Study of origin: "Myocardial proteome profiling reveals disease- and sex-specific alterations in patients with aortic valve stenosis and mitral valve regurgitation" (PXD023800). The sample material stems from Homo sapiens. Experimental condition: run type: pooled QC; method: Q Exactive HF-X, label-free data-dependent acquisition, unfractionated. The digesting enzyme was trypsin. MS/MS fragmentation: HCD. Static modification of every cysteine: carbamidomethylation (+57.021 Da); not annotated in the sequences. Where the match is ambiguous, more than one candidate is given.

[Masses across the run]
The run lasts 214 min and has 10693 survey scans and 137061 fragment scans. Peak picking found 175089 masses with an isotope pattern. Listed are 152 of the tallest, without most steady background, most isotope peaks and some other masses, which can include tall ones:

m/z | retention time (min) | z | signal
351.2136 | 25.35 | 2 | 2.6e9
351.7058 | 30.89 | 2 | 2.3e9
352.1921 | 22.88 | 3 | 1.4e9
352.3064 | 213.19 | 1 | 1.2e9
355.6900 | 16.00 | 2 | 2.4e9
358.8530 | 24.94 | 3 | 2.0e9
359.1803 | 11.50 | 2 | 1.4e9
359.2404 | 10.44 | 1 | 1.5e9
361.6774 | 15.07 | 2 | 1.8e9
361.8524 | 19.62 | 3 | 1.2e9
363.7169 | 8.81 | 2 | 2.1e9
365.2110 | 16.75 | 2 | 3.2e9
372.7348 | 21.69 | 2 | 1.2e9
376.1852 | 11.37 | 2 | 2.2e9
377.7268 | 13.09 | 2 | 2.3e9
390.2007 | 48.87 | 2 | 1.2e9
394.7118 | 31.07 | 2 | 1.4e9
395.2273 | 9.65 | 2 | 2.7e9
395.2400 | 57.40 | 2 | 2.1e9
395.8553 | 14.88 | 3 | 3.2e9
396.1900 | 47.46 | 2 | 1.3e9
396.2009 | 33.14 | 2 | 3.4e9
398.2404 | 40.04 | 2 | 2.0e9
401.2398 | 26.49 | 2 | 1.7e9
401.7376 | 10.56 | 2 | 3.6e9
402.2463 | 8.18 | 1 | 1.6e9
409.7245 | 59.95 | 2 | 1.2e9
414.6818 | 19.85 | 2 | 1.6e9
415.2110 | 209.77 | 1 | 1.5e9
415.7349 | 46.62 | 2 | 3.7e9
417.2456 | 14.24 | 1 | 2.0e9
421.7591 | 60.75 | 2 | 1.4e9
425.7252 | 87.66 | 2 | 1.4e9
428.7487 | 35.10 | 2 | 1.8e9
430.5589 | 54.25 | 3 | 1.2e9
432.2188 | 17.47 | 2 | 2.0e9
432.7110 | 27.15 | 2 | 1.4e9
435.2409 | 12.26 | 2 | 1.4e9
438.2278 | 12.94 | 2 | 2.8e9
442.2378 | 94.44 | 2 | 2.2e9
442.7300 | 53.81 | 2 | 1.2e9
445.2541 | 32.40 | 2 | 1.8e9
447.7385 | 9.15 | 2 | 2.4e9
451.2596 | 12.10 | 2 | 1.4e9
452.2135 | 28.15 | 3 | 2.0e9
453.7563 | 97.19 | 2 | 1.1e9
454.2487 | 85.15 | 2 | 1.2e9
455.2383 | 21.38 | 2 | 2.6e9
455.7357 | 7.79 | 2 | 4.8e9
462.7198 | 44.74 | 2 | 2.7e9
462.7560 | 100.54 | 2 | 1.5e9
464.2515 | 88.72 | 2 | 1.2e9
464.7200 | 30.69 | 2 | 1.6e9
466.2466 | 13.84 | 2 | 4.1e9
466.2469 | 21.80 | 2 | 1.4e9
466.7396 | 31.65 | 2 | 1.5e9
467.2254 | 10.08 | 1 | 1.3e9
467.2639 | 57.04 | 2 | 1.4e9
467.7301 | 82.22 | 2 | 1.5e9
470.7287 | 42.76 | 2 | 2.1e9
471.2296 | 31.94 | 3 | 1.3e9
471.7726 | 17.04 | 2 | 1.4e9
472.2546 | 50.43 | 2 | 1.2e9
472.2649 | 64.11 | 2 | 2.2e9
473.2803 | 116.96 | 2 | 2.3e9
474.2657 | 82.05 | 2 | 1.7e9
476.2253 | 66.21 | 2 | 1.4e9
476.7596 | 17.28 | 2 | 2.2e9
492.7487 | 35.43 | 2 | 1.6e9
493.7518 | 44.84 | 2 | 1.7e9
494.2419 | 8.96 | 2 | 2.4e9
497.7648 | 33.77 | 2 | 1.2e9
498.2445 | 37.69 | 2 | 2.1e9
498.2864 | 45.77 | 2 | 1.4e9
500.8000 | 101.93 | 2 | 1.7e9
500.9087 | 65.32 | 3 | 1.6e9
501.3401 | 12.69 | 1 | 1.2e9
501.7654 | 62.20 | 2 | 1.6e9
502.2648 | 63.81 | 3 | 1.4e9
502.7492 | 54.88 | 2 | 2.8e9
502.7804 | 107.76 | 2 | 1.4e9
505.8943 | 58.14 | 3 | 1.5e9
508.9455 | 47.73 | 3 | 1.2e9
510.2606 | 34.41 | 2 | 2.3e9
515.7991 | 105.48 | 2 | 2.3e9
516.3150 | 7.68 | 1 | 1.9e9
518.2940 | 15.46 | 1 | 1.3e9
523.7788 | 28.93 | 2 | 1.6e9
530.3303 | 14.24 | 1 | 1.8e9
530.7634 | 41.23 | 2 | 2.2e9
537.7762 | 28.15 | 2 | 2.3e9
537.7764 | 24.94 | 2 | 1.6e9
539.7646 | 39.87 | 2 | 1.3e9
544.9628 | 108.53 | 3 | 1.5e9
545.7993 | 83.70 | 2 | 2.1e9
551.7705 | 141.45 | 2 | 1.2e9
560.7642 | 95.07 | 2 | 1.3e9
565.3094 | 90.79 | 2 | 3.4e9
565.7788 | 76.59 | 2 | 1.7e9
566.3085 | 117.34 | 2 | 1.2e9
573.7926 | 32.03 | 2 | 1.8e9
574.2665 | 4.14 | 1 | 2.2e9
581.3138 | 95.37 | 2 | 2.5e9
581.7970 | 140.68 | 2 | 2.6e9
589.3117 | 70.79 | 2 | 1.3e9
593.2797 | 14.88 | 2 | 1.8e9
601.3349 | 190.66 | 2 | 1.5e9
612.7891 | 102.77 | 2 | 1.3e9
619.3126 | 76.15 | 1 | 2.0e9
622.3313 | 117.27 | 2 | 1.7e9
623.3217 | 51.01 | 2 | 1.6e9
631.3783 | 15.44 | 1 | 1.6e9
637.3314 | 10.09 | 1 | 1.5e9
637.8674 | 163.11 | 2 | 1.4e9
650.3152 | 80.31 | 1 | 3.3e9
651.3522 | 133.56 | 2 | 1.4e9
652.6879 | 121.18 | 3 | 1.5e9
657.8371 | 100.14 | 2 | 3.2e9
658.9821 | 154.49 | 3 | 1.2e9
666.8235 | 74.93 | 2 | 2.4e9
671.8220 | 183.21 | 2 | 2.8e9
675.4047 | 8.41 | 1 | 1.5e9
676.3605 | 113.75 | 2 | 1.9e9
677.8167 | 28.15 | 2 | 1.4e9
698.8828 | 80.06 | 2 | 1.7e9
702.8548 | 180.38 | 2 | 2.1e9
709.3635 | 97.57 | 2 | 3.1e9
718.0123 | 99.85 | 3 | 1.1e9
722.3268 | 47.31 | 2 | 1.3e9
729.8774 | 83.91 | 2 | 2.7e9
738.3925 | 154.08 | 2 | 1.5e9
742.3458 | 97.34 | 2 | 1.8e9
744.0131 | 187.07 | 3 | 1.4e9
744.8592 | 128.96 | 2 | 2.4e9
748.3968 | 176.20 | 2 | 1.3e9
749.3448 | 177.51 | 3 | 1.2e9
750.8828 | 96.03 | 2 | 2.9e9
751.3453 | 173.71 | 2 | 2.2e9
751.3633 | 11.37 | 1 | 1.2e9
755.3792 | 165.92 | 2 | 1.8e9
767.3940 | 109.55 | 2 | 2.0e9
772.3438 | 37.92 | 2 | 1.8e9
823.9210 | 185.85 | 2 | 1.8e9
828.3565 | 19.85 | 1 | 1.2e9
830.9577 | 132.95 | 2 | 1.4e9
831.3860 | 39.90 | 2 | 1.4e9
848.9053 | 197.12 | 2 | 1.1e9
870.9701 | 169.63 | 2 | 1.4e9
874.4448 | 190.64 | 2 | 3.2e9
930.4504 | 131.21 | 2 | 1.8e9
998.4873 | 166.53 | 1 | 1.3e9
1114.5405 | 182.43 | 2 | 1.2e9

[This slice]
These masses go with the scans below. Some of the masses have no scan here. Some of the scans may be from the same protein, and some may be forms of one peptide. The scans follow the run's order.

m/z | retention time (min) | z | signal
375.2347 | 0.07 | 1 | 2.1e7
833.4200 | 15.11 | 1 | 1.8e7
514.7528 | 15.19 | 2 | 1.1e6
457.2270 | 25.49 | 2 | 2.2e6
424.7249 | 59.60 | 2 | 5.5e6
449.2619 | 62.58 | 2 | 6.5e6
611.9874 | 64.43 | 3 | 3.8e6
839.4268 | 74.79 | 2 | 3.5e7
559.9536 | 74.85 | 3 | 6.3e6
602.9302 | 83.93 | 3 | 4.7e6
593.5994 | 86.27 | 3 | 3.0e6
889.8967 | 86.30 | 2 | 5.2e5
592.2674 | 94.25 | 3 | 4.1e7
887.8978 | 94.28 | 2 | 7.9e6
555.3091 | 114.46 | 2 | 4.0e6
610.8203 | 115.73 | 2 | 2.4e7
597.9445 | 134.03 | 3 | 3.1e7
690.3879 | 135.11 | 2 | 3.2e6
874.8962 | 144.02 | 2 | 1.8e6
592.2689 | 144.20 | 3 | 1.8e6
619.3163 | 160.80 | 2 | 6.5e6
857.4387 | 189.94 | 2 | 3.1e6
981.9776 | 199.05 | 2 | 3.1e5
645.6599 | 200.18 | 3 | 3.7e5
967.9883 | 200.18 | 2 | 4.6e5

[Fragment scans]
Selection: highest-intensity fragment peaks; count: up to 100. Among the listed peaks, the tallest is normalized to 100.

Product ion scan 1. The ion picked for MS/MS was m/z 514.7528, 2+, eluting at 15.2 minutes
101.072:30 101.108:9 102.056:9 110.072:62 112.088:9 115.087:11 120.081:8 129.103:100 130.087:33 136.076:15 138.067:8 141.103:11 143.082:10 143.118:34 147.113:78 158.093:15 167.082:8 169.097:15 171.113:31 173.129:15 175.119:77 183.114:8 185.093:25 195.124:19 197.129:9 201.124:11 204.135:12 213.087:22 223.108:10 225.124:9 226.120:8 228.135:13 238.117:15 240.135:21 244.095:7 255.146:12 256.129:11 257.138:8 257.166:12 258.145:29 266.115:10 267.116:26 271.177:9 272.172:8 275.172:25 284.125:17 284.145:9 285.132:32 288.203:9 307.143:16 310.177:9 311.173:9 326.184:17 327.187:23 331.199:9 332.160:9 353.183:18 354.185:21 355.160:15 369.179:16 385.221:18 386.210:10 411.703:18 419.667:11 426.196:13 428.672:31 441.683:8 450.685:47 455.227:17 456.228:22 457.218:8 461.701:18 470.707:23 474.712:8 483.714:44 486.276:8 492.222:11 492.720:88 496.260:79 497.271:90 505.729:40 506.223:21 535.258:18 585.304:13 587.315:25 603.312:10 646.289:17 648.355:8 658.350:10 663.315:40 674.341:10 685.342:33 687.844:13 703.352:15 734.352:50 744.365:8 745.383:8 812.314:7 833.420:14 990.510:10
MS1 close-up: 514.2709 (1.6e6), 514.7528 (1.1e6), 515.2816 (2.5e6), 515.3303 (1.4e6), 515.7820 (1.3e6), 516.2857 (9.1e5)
Peak assignments:
ion	m/z
y1	147.11
y6	603.31
y7	674.34
y8	745.38
b2	213.09
b3	284.13
b4	355.16
b5	426.20
y1-H2O	129.10
y1-NH3	130.09
y6-H2O	585.30
b3-H2O	266.12
a2	185.09
a3	256.13
immonium K	101.11
Best candidate: DPAAAP[+15.9949]ATGNK, less likely, 35%; alternatively none of these, more likely than not, 65%
From: 2-oxoglutarate dehydrogenase complex component E1 (OGDH, Q02218), if the peptide is right

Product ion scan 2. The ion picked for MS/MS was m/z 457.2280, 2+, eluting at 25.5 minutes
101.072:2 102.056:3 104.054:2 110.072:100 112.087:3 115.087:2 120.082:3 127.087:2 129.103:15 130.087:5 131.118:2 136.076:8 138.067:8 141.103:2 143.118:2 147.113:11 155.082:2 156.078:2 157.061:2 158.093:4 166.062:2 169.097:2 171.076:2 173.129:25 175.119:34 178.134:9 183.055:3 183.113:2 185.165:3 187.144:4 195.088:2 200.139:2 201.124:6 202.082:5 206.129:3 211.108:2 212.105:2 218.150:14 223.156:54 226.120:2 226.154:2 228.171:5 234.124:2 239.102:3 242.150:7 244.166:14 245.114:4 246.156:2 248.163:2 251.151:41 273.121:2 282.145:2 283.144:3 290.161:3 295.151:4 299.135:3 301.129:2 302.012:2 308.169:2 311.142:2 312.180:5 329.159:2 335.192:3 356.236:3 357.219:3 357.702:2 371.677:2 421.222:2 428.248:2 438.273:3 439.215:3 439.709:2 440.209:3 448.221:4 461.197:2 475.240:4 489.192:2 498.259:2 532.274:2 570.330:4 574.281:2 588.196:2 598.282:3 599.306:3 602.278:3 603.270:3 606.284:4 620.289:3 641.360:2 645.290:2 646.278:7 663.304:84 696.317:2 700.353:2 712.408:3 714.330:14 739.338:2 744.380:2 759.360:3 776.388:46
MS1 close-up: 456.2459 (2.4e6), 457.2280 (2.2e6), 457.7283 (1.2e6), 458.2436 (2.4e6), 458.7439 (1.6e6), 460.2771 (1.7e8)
Peak assignments:
ion	m/z
y1	175.12
y2	312.18
y3	475.24
y4	606.28
y5	663.30
y6	776.39
b2	251.15
b3	308.17
b4	439.22
b5	602.28
b6	739.34
y1-NH3	158.09
y2-NH3	295.15
y5-NH3	646.28
y6-NH3	759.36
b3-H2O	290.16
b4-H2O++	211.11
a2	223.16
a5	574.28
prec-H2O++	448.22
int. YH	301.13
int. GMYH	489.19
immonium M	104.05
immonium H	110.07
immonium R-NH3	112.09
immonium Y	136.08
Best candidate: HLGMYHR, almost certain, 99%
From: 2-oxoglutarate dehydrogenase complex component E1 (OGDH, Q02218)

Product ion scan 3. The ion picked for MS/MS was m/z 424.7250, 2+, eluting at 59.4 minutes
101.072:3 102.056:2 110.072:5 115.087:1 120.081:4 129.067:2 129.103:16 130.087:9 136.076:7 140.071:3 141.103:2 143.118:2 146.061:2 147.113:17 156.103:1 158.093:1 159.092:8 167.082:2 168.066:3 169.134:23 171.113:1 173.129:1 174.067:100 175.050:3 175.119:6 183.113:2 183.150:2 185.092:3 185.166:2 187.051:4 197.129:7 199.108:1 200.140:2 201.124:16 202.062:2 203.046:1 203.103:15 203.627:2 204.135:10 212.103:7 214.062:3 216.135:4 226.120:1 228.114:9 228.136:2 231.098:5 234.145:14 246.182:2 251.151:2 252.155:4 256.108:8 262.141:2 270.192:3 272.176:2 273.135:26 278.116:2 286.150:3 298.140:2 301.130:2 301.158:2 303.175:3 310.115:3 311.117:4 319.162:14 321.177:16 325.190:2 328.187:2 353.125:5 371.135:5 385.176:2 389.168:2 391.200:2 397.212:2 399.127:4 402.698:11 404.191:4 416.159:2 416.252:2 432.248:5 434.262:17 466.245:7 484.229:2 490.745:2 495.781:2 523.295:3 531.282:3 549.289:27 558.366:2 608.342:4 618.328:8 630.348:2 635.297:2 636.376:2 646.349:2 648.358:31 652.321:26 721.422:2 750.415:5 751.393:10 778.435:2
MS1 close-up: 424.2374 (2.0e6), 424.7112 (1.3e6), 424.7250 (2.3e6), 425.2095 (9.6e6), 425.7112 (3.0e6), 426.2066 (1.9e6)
Peak assignments:
ion	m/z
y1	175.12
y3	303.18
y4	466.25
y5	652.32
y6	751.39
b2	197.13
y1-NH3	158.09
y3-NH3	286.15
y5-NH3	635.30
a2	169.13
immonium Y	136.08
immonium W	159.09
Best candidate: PVWYAGR, more likely than not, 75%; alternatively none of these, less likely, 25%
From: 2-oxoglutarate dehydrogenase complex component E1 (OGDH, Q02218), if the peptide is right

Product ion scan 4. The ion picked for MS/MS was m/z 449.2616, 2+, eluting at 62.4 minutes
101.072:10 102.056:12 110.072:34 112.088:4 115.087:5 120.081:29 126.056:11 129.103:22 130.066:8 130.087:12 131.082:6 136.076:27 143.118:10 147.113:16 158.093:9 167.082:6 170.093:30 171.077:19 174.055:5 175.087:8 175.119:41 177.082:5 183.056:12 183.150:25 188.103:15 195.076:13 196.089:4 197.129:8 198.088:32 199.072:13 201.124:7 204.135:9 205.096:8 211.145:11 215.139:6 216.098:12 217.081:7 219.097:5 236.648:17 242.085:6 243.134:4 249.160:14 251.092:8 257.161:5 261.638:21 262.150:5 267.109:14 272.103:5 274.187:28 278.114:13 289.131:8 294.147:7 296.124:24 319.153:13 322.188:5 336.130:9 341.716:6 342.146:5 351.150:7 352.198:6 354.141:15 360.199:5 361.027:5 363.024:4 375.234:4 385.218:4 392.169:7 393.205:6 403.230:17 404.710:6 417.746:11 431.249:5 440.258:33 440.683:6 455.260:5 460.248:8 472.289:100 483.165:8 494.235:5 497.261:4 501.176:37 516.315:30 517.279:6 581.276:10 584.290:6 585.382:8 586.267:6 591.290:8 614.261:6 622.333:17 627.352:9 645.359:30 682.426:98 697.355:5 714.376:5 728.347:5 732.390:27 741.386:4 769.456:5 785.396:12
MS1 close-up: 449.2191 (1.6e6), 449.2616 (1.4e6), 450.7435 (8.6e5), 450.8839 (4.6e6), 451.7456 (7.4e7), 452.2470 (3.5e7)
Peak assignments:
ion	m/z
y1	175.12
y2	262.15
y3	375.23
y4	472.29
y4++	236.65
y6	682.43
y6++	341.72
y7	769.46
b2	216.10
y1-NH3	158.09
y4-NH3	455.26
b2-H2O	198.09
b2-NH3	199.07
b3-NH3	296.12
a1	101.07
a2	188.10
prec-H2O++	440.26
immonium R-NH3	112.09
Best candidate: QSPLPLSR, almost certain, 99%
From: 2-oxoglutarate dehydrogenase complex component E1 (OGDH, Q02218)

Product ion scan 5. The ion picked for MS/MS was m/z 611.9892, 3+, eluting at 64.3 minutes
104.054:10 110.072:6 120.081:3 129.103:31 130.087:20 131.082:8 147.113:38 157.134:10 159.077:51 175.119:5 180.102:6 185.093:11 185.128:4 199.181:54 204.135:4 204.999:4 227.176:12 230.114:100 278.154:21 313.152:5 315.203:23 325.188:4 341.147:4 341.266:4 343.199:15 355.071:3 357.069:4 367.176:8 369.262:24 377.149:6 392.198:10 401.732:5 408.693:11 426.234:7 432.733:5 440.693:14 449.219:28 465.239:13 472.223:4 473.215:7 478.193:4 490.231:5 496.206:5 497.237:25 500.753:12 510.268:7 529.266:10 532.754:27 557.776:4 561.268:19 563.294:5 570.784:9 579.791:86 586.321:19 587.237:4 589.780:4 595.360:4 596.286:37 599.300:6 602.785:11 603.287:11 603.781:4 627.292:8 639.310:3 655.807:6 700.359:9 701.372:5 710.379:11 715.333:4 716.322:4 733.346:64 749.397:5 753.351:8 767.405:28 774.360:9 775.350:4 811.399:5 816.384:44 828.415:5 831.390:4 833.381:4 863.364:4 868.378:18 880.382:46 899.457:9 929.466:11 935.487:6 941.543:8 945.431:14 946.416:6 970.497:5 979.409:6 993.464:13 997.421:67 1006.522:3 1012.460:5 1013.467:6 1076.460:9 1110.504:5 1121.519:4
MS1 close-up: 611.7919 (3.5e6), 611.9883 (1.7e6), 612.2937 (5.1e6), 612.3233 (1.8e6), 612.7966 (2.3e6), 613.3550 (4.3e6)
Peak assignments:
ion	m/z
y1	147.11
y5	586.32
y6	700.36
y7	828.42
y8	899.46
y9	970.50
y14++	733.35
b3	369.26
b5	595.36
b6	710.38
b7	767.41
b8++	432.73
b9	935.49
b10	1006.52
y1-H2O	129.10
y1-NH3	130.09
y3-NH3	343.20
y7-NH3	811.40
b2-NH3++	120.08
b7-H2O	749.40
a3	341.27
int. NPE	341.15
int. PEDGP	496.21
Best candidate: RVIPEDGPAAQNPENVK, almost certain, 99%
From: 2-oxoglutarate dehydrogenase complex component E1 (OGDH, Q02218)

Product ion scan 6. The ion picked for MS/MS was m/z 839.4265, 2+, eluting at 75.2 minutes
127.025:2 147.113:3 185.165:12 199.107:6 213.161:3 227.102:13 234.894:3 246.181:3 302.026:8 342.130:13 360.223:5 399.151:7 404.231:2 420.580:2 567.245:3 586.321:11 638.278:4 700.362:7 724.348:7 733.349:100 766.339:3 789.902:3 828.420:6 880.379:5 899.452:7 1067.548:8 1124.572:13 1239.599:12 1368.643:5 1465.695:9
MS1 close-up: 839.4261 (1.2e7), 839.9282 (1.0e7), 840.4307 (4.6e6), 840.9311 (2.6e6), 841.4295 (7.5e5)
Relative to scan 5, this peptide measures about 156.11 Da lighter. Shared peaks include that scan's y1, y5, y6, y7, y8 and y14++. Moved by the same mass: scan 5's b3 to 213.16 (b2 here).
Peak assignments:
ion	m/z
y1	147.11
y2	246.18
y3	360.22
y5	586.32
y6	700.36
y7	828.42
y8	899.45
y10	1067.55
y11	1124.57
y12	1239.60
y13	1368.64
y14	1465.70
y14++	733.35
y15++	789.90
b2	213.16
y14-H2O++	724.35
a2	185.17
int. PE-CO	199.11
int. PE	227.10
int. PED	342.13
int. PEDG	399.15
int. PEDGPA	567.25
Best candidate: VIPEDGPAAQNPENVK, almost certain, 99%
From: 2-oxoglutarate dehydrogenase complex component E1 (OGDH, Q02218)

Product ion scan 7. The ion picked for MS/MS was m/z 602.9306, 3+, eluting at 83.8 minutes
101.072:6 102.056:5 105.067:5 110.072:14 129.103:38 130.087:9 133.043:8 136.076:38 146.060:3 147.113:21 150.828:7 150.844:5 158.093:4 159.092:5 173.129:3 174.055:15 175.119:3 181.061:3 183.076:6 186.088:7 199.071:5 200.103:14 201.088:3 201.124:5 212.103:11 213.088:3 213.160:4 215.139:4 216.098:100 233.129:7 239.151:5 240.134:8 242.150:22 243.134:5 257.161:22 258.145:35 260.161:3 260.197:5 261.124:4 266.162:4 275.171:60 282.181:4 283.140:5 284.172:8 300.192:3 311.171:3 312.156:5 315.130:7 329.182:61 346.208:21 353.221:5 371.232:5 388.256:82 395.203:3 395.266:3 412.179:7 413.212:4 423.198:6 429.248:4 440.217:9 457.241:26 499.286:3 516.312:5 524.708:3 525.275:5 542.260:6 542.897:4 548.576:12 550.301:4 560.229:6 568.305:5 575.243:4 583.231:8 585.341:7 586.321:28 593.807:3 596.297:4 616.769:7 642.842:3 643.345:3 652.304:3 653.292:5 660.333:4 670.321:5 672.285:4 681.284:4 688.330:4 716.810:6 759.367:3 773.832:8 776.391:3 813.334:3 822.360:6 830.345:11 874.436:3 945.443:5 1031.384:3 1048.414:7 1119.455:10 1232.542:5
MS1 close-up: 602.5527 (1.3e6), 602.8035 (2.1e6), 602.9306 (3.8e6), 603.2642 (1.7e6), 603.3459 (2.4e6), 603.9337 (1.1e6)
Peak assignments:
ion	m/z
y1	147.11
y2	284.17
y3	413.21
y4	542.26
y5	670.32
y6	830.35
y7	1048.41
y7++	524.71
y8	1119.46
y8++	560.23
y9	1232.54
y9++	616.77
y10++	681.28
y11++	716.81
y12++	773.83
y13++	822.36
y13+++	548.58
b2	261.12
b5	575.24
b6	688.33
b7	759.37
y1-H2O	129.10
y1-NH3	130.09
y2-H2O	266.16
y3-H2O	395.20
y5-H2O	652.30
y5-NH3	653.29
y7-NH3	1031.38
y10-H2O++	672.29
a2	233.13
a6	660.33
int. PNA	283.14
int. NAE	315.13
immonium Q	101.07
immonium E	102.06
immonium H	110.07
immonium C(cam)	133.04
immonium Y	136.08
immonium W	159.09
Best candidate: YPNAELAW[+31.9898]CQEEHK, highly likely, 90%
From: 2-oxoglutarate dehydrogenase complex component E1 (OGDH, Q02218)

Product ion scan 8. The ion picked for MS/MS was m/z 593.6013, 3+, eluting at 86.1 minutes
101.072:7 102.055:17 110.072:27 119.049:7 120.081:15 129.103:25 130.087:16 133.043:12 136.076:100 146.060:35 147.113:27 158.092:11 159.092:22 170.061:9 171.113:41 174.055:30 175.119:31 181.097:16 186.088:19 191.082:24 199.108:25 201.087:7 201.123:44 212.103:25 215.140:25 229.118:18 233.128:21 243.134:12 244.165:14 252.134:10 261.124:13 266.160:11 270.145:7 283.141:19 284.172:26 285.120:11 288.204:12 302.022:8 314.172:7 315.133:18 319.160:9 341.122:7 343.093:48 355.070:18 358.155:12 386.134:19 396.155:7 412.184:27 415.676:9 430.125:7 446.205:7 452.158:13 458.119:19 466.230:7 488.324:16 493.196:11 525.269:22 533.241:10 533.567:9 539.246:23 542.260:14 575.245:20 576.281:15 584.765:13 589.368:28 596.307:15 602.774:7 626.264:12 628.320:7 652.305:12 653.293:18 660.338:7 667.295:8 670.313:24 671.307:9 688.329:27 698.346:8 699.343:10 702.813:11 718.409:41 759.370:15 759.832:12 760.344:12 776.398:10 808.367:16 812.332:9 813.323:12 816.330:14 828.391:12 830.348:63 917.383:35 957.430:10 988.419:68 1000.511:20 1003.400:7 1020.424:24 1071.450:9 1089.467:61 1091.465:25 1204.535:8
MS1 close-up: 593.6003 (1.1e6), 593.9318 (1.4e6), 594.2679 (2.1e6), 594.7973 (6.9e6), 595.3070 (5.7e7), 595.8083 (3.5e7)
Relative to scan 7, this peptide measures about 27.99 Da lighter. Recurring here: that scan's b5, b6, b7, y1, y2, y4, y5 and y6. Shifted by that mass, divided by the ion's charge: that scan's y7 to 1020.42, y8 to 1091.47, y9 to 1204.54, y9++ to 602.77, y10++ to 667.30.
Peak assignments:
ion	m/z
y1	147.11
y2	284.17
y4	542.26
y5	670.31
y6	830.35
y6++	415.68
y7	1020.42
y8	1091.47
y9	1204.54
y9++	602.77
y10++	667.30
y11++	702.81
y12++	759.83
y13++	808.37
y13+++	539.25
b2	261.12
b4	446.21
b5	575.25
b6	688.33
b7	759.37
y1-H2O	129.10
y1-NH3	130.09
y2-H2O	266.16
y5-H2O	652.31
y5-NH3	653.29
y6-H2O	812.33
y6-NH3	813.32
y7-NH3	1003.40
b6-NH3	671.31
a2	233.13
a6	660.34
int. PNA	283.14
int. AEL	314.17
int. NAE	315.13
int. PNAE	412.18
int. PNAEL	525.27
int. PNAELA	596.31
immonium Q	101.07
immonium E	102.06
immonium H	110.07
immonium C(cam)	133.04
immonium Y	136.08
immonium W	159.09
Best candidate: YPNAELAW[+3.9949]CQEEHK, highly likely, 90%
From: 2-oxoglutarate dehydrogenase complex component E1 (OGDH, Q02218)

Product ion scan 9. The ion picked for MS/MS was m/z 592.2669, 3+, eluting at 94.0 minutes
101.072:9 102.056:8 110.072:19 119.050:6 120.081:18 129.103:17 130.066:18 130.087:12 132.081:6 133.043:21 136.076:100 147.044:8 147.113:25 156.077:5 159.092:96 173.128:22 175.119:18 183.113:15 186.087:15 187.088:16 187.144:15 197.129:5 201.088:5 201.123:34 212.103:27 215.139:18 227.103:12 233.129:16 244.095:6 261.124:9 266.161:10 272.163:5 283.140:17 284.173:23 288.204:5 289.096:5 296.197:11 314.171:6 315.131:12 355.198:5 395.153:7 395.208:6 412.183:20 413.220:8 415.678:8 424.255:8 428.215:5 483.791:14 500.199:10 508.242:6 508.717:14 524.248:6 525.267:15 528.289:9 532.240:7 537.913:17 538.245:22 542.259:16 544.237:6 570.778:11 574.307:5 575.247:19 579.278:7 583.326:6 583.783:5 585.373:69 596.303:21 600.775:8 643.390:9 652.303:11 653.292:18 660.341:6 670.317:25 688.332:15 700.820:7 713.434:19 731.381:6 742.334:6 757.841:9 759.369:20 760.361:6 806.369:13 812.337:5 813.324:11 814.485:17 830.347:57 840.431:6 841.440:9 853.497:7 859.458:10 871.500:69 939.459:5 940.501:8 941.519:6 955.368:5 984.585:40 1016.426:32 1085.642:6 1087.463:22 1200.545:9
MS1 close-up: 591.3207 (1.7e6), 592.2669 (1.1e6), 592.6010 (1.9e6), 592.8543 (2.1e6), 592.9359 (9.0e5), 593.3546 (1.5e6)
Against scan 8, the neutral mass is about 4.00 Da lighter. The peaks in common include that scan's b6, b7, y1, y2, y4, y5, y6 and y6++. Shifted by that mass, divided by the ion's charge: that scan's y7 to 1016.43, y8 to 1087.46, y9 to 1200.55, y9++ to 600.78, y11++ to 700.82.
Peak assignments:
ion	m/z
y1	147.11
y2	284.17
y4	542.26
y5	670.32
y6	830.35
y6++	415.68
y7	1016.43
y7++	508.72
y8	1087.46
y8++	544.24
y9	1200.55
y9++	600.78
y11++	700.82
y12++	757.84
y13++	806.37
y13+++	537.91
b2	261.12
b5	575.25
b6	688.33
b7	759.37
y1-H2O	129.10
y1-NH3	130.09
y2-H2O	266.16
y3-H2O	395.21
y4-H2O	524.25
y5-H2O	652.30
y5-NH3	653.29
y6-H2O	812.34
y6-NH3	813.32
a2	233.13
a6	660.34
int. NA	186.09
int. AE	201.09
int. PN	212.10
int. PNA	283.14
int. CQ	289.10
int. AEL	314.17
int. NAE	315.13
int. PNAE	412.18
int. NAEL	428.22
int. PNAEL	525.27
int. PNAELA	596.30
immonium Q	101.07
immonium E	102.06
immonium H	110.07
immonium C(cam)	133.04
immonium Y	136.08
immonium W	159.09
y13+++ 13C	538.25
Best candidate: YPNAELAWCQEEHK, almost certain, 99%
From: 2-oxoglutarate dehydrogenase complex component E1 (OGDH, Q02218)
Likely also present: VTLGTQPTVLR (2+), giving y1 175.12, b2 201.12, y2 288.20, y5 585.37, y6 713.43, y7 814.49, y8 871.50, y9 984.59

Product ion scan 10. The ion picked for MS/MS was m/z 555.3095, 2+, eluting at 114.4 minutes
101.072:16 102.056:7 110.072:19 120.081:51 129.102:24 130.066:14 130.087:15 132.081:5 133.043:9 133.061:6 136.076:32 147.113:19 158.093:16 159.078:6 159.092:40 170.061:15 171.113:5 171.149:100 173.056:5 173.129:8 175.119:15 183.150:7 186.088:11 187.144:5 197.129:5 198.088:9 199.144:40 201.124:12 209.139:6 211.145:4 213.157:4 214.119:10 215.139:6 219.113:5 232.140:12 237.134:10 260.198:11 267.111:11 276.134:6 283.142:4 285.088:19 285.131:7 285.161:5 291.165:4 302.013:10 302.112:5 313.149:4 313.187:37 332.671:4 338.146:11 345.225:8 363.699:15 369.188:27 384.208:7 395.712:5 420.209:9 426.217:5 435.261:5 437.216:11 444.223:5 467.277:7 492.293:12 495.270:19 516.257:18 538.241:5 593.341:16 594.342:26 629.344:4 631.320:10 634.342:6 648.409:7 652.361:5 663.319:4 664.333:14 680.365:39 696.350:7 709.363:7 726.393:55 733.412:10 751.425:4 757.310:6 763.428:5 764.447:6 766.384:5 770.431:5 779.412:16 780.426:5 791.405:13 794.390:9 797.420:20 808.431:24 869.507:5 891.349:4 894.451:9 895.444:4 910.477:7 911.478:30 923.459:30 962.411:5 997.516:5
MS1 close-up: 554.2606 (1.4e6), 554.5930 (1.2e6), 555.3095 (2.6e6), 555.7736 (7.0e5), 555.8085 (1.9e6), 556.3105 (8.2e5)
Peak assignments:
ion	m/z
y1	133.06
y3	369.19
y4	516.26
y5	629.34
y6	726.39
y6++	363.70
y8	911.48
b2	199.14
b3	313.19
y2-H2O	214.12
y6-NH3	709.36
y8-NH3	894.45
a2	171.15
int. NAP	283.14
int. PIFH	495.27
int. PIFHV	594.34
immonium H	110.07
immonium F	120.08
Best candidate: VVNAPIFHVN, almost certain, 99%
From: 2-oxoglutarate dehydrogenase complex component E1 (OGDH, Q02218) (or a close relative)

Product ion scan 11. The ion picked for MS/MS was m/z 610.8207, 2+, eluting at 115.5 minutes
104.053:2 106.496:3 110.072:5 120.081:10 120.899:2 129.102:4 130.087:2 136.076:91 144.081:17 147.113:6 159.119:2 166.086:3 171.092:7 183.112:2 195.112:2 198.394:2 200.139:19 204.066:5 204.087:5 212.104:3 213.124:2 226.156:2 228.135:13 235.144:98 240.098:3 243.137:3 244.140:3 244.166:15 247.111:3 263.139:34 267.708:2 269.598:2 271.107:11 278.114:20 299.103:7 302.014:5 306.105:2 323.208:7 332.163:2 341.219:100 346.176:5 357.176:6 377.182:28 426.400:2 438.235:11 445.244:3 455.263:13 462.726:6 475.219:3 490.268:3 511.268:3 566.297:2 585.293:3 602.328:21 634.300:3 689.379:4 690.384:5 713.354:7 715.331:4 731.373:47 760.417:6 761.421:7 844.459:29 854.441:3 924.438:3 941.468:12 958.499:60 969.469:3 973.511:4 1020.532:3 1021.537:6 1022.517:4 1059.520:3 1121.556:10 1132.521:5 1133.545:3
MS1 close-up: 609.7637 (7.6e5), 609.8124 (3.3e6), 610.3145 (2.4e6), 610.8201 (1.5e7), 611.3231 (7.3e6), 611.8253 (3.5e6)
Peak assignments:
ion	m/z
y1	147.11
y2	244.17
y3	341.22
y4	455.26
y5	602.33
y6	731.37
y7	844.46
y8	958.50
y9	1121.56
b2	263.14
b3	377.18
b4	490.27
y1-H2O	129.10
y1-NH3	130.09
y2-H2O	226.16
y3-H2O	323.21
y4-NH3	438.24
y8-NH3	941.47
a2	235.14
int. PP	195.11
int. NI-CO	200.14
int. NP	212.10
int. NI	228.14
int. YN	278.11
int. NIE	357.18
immonium F	120.08
immonium Y	136.08
Best candidate: VYNIEFNPPK, almost certain, 99%
From: GTP:AMP phosphotransferase AK3, mitochondrial (AK3, Q9UIJ7)

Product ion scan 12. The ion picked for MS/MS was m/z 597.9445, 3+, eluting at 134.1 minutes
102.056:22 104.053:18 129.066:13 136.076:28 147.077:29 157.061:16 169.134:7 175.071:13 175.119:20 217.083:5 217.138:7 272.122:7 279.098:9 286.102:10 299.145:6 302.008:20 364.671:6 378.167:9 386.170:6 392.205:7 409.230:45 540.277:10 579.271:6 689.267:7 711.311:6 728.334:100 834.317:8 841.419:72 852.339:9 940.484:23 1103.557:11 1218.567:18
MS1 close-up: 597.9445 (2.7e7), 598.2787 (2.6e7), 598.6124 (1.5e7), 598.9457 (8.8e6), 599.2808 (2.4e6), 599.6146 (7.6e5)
Peak assignments:
ion	m/z
y1	175.12
y3	409.23
y4	540.28
y6	728.33
y6++	364.67
y7	841.42
y8	940.48
y9	1103.56
y10	1218.57
b2	175.07
b7	689.27
b8	852.34
y3-NH3	392.21
y6-NH3	711.31
b2-H2O	157.06
b3-H2O	286.10
a2	147.08
int. SE	217.08
int. GVD	272.12
int. DY	279.10
int. VDY	378.17
int. NGVD	386.17
immonium E	102.06
immonium M	104.05
immonium Y	136.08
Best candidate: SSENGVDYVIMGMPHR, almost certain, 99%
From: 2-oxoglutarate dehydrogenase complex component E1 (OGDH, Q02218)

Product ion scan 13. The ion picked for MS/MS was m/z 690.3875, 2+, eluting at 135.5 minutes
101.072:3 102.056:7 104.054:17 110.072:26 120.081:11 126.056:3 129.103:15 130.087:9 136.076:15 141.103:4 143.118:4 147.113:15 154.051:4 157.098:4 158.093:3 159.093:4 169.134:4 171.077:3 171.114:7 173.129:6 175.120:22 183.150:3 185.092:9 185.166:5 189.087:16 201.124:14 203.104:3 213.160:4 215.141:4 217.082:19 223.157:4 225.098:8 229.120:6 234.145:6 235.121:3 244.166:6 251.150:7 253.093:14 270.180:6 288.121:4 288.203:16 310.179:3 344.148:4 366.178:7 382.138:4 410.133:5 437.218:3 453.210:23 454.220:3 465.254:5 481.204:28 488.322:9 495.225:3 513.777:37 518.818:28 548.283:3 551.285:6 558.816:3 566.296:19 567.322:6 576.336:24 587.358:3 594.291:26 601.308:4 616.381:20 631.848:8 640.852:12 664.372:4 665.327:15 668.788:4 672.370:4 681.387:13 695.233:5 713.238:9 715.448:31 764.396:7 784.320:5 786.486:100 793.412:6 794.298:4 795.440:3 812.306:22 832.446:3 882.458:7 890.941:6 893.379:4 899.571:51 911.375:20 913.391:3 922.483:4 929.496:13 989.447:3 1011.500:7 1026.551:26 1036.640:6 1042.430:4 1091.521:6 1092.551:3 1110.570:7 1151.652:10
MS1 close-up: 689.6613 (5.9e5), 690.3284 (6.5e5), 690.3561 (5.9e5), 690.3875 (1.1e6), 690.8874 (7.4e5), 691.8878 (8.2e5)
Peak assignments:
ion	m/z
y1	175.12
y2	288.20
y4	488.32
y5	616.38
y6	715.45
y7	786.49
y8	899.57
y9	1036.64
y9++	518.82
y10	1151.65
y10++	576.34
y11++	640.85
b2	229.12
b3	344.15
b4	481.20
b5	594.29
b6	665.33
b7	764.40
y1-NH3	158.09
y10-H2O++	567.32
y11-H2O++	631.85
a2	201.12
a4	453.21
a5	566.30
prec-H2O++	681.39
int. AV-CO	143.12
int. AV	171.11
int. HL-CO	223.16
int. DH-CO	225.10
int. HL	251.15
int. DH	253.09
int. DHL	366.18
int. EDH	382.14
int. DHLA	437.22
int. EDHL	495.23
immonium Q	101.07
immonium E	102.06
immonium H	110.07
Best candidate: VEDHLAVQSLIR, almost certain, 99%
From: 2-oxoglutarate dehydrogenase complex component E1 (OGDH, Q02218) (or a close relative)

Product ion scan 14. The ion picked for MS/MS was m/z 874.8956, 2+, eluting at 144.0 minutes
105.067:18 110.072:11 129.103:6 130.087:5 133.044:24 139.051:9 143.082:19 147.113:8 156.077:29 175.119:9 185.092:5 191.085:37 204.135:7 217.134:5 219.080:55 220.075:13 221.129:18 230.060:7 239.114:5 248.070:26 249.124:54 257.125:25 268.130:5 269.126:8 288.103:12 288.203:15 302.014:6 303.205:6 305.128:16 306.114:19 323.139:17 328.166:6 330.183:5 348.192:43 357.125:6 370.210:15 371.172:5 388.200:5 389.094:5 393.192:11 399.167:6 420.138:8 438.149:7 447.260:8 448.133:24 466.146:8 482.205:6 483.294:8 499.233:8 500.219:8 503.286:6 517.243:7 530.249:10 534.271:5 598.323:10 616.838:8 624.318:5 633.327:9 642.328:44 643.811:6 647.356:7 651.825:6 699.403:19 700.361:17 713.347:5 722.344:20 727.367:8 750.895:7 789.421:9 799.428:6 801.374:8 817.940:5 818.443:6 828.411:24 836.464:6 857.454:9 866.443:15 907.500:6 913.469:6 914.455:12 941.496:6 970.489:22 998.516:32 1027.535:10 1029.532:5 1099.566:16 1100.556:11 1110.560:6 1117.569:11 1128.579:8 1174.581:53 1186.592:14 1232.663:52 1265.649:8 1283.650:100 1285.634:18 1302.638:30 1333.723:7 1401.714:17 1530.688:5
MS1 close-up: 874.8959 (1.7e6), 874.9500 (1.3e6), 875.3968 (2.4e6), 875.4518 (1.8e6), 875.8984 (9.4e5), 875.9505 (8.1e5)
Peak assignments:
ion	m/z
y1	156.08
y2	257.13
y3	370.21
y4	483.29
y5	598.32
y6	727.37
y7	828.41
y8	941.50
y9	998.52
y10	1099.57
y11	1186.59
y12	1283.65
y12++	642.33
y13++	722.34
b2	219.08
b3	306.11
b4	466.15
y2-H2O	239.11
y12-H2O	1265.65
y12-H2O++	633.33
b3-H2O	288.10
b4-H2O	448.13
a2	191.09
a4	438.15
immonium H	110.07
immonium C(cam)	133.04
Best candidate: SMSCPSTGLTEDILTH, almost certain, 99%
From: 2-oxoglutarate dehydrogenase complex component E1 (OGDH, Q02218)

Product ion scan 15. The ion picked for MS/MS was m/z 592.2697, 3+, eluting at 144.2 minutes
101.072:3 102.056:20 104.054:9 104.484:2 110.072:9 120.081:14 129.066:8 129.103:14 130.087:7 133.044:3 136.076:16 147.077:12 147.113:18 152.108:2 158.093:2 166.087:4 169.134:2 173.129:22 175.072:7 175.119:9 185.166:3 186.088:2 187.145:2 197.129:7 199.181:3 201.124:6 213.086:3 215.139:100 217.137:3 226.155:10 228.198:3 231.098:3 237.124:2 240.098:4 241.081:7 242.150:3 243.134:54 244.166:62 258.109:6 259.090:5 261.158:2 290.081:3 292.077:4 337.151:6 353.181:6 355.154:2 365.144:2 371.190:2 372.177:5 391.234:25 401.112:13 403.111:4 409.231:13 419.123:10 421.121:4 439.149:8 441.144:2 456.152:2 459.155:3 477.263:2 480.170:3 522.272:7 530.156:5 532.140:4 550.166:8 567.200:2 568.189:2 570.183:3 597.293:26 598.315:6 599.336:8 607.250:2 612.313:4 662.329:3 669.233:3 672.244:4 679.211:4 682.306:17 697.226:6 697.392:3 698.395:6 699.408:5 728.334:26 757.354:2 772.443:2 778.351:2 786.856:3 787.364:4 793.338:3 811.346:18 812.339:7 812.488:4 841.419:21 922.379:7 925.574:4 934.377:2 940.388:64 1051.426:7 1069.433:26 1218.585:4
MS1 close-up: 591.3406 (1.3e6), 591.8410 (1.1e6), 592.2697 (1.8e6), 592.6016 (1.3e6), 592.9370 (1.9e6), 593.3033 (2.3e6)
Compared with scan 12, this peptide measures about 17.02 Da lighter. Shared peaks include that scan's b2, y1, y3, y6, y7 and y10. Moved by the same mass: that scan's b7 to 672.24.
Peak assignments:
ion	m/z
y1	175.12
y3	409.23
y5	597.29
y6	728.33
y7	841.42
y10	1218.59
b2	175.07
b7	672.24
b9	934.38
y1-NH3	158.09
a2	147.08
immonium E	102.06
immonium M	104.05
immonium H	110.07
immonium Y	136.08
Best candidate: SSEN[-17.0265]GVDYVIMGMPHR, more likely than not, 70%; alternatively none of these, less likely, 30%
From: 2-oxoglutarate dehydrogenase complex component E1 (OGDH, Q02218), if the peptide is right

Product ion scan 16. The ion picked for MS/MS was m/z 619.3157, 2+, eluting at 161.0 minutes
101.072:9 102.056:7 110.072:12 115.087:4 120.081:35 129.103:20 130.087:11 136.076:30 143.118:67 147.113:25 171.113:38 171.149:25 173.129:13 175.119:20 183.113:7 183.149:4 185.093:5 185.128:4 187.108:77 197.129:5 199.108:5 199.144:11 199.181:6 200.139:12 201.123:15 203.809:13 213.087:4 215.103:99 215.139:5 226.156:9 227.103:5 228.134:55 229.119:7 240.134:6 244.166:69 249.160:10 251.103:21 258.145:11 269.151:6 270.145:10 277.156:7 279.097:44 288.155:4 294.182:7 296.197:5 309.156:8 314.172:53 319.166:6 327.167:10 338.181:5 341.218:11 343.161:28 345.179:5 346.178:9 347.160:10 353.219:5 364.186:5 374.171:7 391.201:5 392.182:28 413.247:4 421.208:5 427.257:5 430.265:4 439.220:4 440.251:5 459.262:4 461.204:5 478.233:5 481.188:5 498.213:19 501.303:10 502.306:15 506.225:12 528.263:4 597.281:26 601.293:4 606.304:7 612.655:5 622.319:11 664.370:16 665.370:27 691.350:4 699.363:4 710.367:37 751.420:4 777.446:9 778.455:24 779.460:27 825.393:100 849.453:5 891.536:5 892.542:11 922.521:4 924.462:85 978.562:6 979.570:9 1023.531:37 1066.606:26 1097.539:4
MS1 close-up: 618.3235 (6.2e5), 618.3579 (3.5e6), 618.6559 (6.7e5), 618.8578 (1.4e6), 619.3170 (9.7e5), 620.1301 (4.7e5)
Peak assignments:
ion	m/z
y1	175.12
y2	338.18
y3	498.21
y4	597.28
y5	710.37
y6	825.39
y7	924.46
y8	1023.53
b2	215.10
b3	314.17
b5	528.26
y3-NH3	481.19
a2	187.11
int. VVDL	427.26
immonium Y	136.08
Best candidate: DVVVDLVCYR, almost certain, 99%
From: 2-oxoglutarate dehydrogenase complex component E1 (OGDH, Q02218) (or a close relative)
Likely also present: GLSSLLYGSIPK (2+), giving y1 147.11, b2 171.11, y2 244.17, b3 258.15, b4 345.18, y5 501.30, y6 664.37

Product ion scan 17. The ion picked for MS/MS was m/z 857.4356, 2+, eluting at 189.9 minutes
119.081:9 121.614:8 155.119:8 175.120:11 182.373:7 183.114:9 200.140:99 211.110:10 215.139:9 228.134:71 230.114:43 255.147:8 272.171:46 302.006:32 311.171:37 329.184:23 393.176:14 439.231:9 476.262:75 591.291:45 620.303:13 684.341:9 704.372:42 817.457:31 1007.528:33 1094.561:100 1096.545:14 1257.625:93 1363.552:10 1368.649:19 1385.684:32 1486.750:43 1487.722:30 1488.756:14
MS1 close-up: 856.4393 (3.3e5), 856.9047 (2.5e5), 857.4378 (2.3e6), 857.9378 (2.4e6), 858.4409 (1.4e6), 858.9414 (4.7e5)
Peak assignments:
ion	m/z
y1	175.12
y2	272.17
y4	476.26
y5	591.29
y6	704.37
y7	817.46
y8	1007.53
y9	1094.56
y10	1257.63
y11	1385.68
b2	228.13
b3	329.18
b5	620.30
y2-NH3	255.15
y11-NH3	1368.65
y11-H2O++	684.34
b2-NH3	211.11
b3-H2O	311.17
b4-H2O	439.23
a2	200.14
int. LT	215.14
int. TQ	230.11
int. TQY	393.18
Best candidate: NLTQYSW[+3.9949]LLDGFPR, highly likely, 90%
From: GTP:AMP phosphotransferase AK3, mitochondrial (AK3, Q9UIJ7)

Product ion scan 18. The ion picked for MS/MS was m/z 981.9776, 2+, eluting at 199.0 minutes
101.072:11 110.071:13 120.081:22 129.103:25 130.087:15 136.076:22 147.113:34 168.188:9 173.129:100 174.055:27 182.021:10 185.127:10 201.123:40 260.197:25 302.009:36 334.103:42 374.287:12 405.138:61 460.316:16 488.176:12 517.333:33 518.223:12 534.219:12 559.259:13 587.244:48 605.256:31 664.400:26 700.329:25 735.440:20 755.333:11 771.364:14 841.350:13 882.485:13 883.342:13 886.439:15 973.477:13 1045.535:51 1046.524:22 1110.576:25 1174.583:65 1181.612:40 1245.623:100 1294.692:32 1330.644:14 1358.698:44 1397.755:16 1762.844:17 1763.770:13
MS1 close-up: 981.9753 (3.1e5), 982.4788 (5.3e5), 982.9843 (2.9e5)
Peak assignments:
ion	m/z
y1	147.11
y2	260.20
y4	460.32
y5	517.33
y6	664.40
y7	735.44
y8	882.49
y9	1045.54
y10	1174.58
y11	1245.62
y12	1358.70
y15	1762.84
b2	201.12
b4	534.22
b5	605.26
y1-H2O	129.10
y1-NH3	130.09
y10-CH4SO	1110.58
y11-CH4SO	1181.61
b5-H2O	587.24
b6-H2O	700.33
b7-H2O	771.36
a2	173.13
prec-NH3++	973.48
int. AL	185.13
int. DW[+31.9898]	334.10
int. DW[+31.9898]A	405.14
int. DW[+31.9898]AL	518.22
immonium F	120.08
immonium Y	136.08
Best candidate: TVDW[+31.9898]ALAEYM[+15.9949]AFGSLLK, highly likely, 90%
From: 2-oxoglutarate dehydrogenase complex component E1 (OGDH, Q02218) (or a close relative)

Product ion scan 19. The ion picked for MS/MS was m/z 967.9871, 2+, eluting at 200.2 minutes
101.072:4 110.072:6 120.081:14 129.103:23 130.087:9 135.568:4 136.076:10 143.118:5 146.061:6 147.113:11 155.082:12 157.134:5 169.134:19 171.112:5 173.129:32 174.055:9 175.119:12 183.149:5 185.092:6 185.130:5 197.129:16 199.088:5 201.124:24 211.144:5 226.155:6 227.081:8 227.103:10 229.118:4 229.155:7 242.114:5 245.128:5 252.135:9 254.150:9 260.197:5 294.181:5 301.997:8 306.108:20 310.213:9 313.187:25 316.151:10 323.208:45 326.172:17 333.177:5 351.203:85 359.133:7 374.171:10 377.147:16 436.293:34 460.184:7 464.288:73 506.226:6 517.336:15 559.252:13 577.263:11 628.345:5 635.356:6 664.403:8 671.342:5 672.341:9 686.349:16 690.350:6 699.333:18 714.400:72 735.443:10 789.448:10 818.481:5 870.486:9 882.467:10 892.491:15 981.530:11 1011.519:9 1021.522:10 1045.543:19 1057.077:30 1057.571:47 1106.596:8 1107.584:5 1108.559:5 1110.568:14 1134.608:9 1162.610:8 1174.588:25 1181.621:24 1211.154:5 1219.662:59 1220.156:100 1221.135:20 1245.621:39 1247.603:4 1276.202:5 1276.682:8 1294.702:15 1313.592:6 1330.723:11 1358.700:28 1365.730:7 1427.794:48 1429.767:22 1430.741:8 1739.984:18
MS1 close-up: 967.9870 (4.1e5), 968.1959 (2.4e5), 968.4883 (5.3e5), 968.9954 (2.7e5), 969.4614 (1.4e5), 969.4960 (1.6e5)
Against scan 18, the neutral mass is about 27.98 Da lighter. Recurring here: that scan's y2, y5, y6, y7, y9, y10, y11 and y12. Shifted by that mass: that scan's b4 to 506.23, b5 to 577.26.
Peak assignments:
ion	m/z
y1	147.11
y2	260.20
y5	517.34
y6	664.40
y7	735.44
y9	1045.54
y10	1174.59
y11	1245.62
y12	1358.70
b2	201.12
b3	316.15
b4	506.23
b5	577.26
b6	690.35
y1-H2O	129.10
y1-NH3	130.09
y8-CH4SO	818.48
y11-CH4SO	1181.62
y12-CH4SO	1294.70
y12-NH3++	671.34
b5-H2O	559.25
b6-H2O	672.34
a2	173.13
int. DW[+3.9949]A	377.15
immonium F	120.08
immonium Y	136.08
Best candidate: TVDW[+3.9949]ALAEYM[+15.9949]AFGSLLK, highly likely, 90%
From: 2-oxoglutarate dehydrogenase complex component E1 (OGDH, Q02218) (or a close relative)

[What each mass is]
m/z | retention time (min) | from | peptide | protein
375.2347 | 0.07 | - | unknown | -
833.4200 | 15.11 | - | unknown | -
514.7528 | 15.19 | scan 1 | DPAAAP[+15.9949]ATGNK (only a guess) | OGDH, if the peptide is right
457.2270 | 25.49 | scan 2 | HLGMYHR | OGDH
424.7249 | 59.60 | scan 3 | PVWYAGR (uncertain) | OGDH, if the peptide is right
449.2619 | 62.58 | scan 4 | QSPLPLSR | OGDH
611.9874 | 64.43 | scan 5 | RVIPEDGPAAQNPENVK | OGDH
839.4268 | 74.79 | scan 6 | VIPEDGPAAQNPENVK | OGDH
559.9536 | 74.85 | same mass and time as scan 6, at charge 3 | VIPEDGPAAQNPENVK | OGDH
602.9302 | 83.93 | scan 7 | YPNAELAW[+31.9898]CQEEHK | OGDH
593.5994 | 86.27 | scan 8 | YPNAELAW[+3.9949]CQEEHK | OGDH
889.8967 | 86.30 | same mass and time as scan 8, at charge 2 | YPNAELAW[+3.9949]CQEEHK | OGDH
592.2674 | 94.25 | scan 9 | YPNAELAWCQEEHK | OGDH
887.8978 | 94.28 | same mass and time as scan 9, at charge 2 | YPNAELAWCQEEHK | OGDH
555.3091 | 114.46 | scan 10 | VVNAPIFHVN | OGDH (or a close relative)
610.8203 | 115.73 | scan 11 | VYNIEFNPPK | AK3
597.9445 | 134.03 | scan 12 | SSENGVDYVIMGMPHR | OGDH
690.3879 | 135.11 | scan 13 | VEDHLAVQSLIR | OGDH (or a close relative)
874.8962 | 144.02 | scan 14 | SMSCPSTGLTEDILTH | OGDH
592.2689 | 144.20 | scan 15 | SSEN[-17.0265]GVDYVIMGMPHR (uncertain) | OGDH, if the peptide is right
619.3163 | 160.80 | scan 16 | DVVVDLVCYR | OGDH (or a close relative)
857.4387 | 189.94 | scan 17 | NLTQYSW[+3.9949]LLDGFPR | AK3
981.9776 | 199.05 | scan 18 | TVDW[+31.9898]ALAEYM[+15.9949]AFGSLLK | OGDH (or a close relative)
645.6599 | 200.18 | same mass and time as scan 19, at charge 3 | TVDW[+3.9949]ALAEYM[+15.9949]AFGSLLK | OGDH (or a close relative)
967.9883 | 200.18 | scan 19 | TVDW[+3.9949]ALAEYM[+15.9949]AFGSLLK | OGDH (or a close relative)

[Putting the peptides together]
- Scans 2, 4, 5, 6, 7, 8, 9, 10, 12, 13, 14, 16, 18 and 19: 11 peptides of 2-oxoglutarate dehydrogenase complex component E1 (OGDH, Q02218). These scans cover residues 94-101, 124-135, 297-312, 350-356, 467-476, 500-509, 601-616, 650-666, 883-899 and 948-961 of its 1023 residues. 4 of the peptides could also come from a close relative. Scans 1, 3 and 15 may belong here too.
- Scans 11 and 17: 2 peptides of GTP:AMP phosphotransferase AK3, mitochondrial (AK3, Q9UIJ7). These scans cover residues 81-94 and 137-146 of its 227 residues.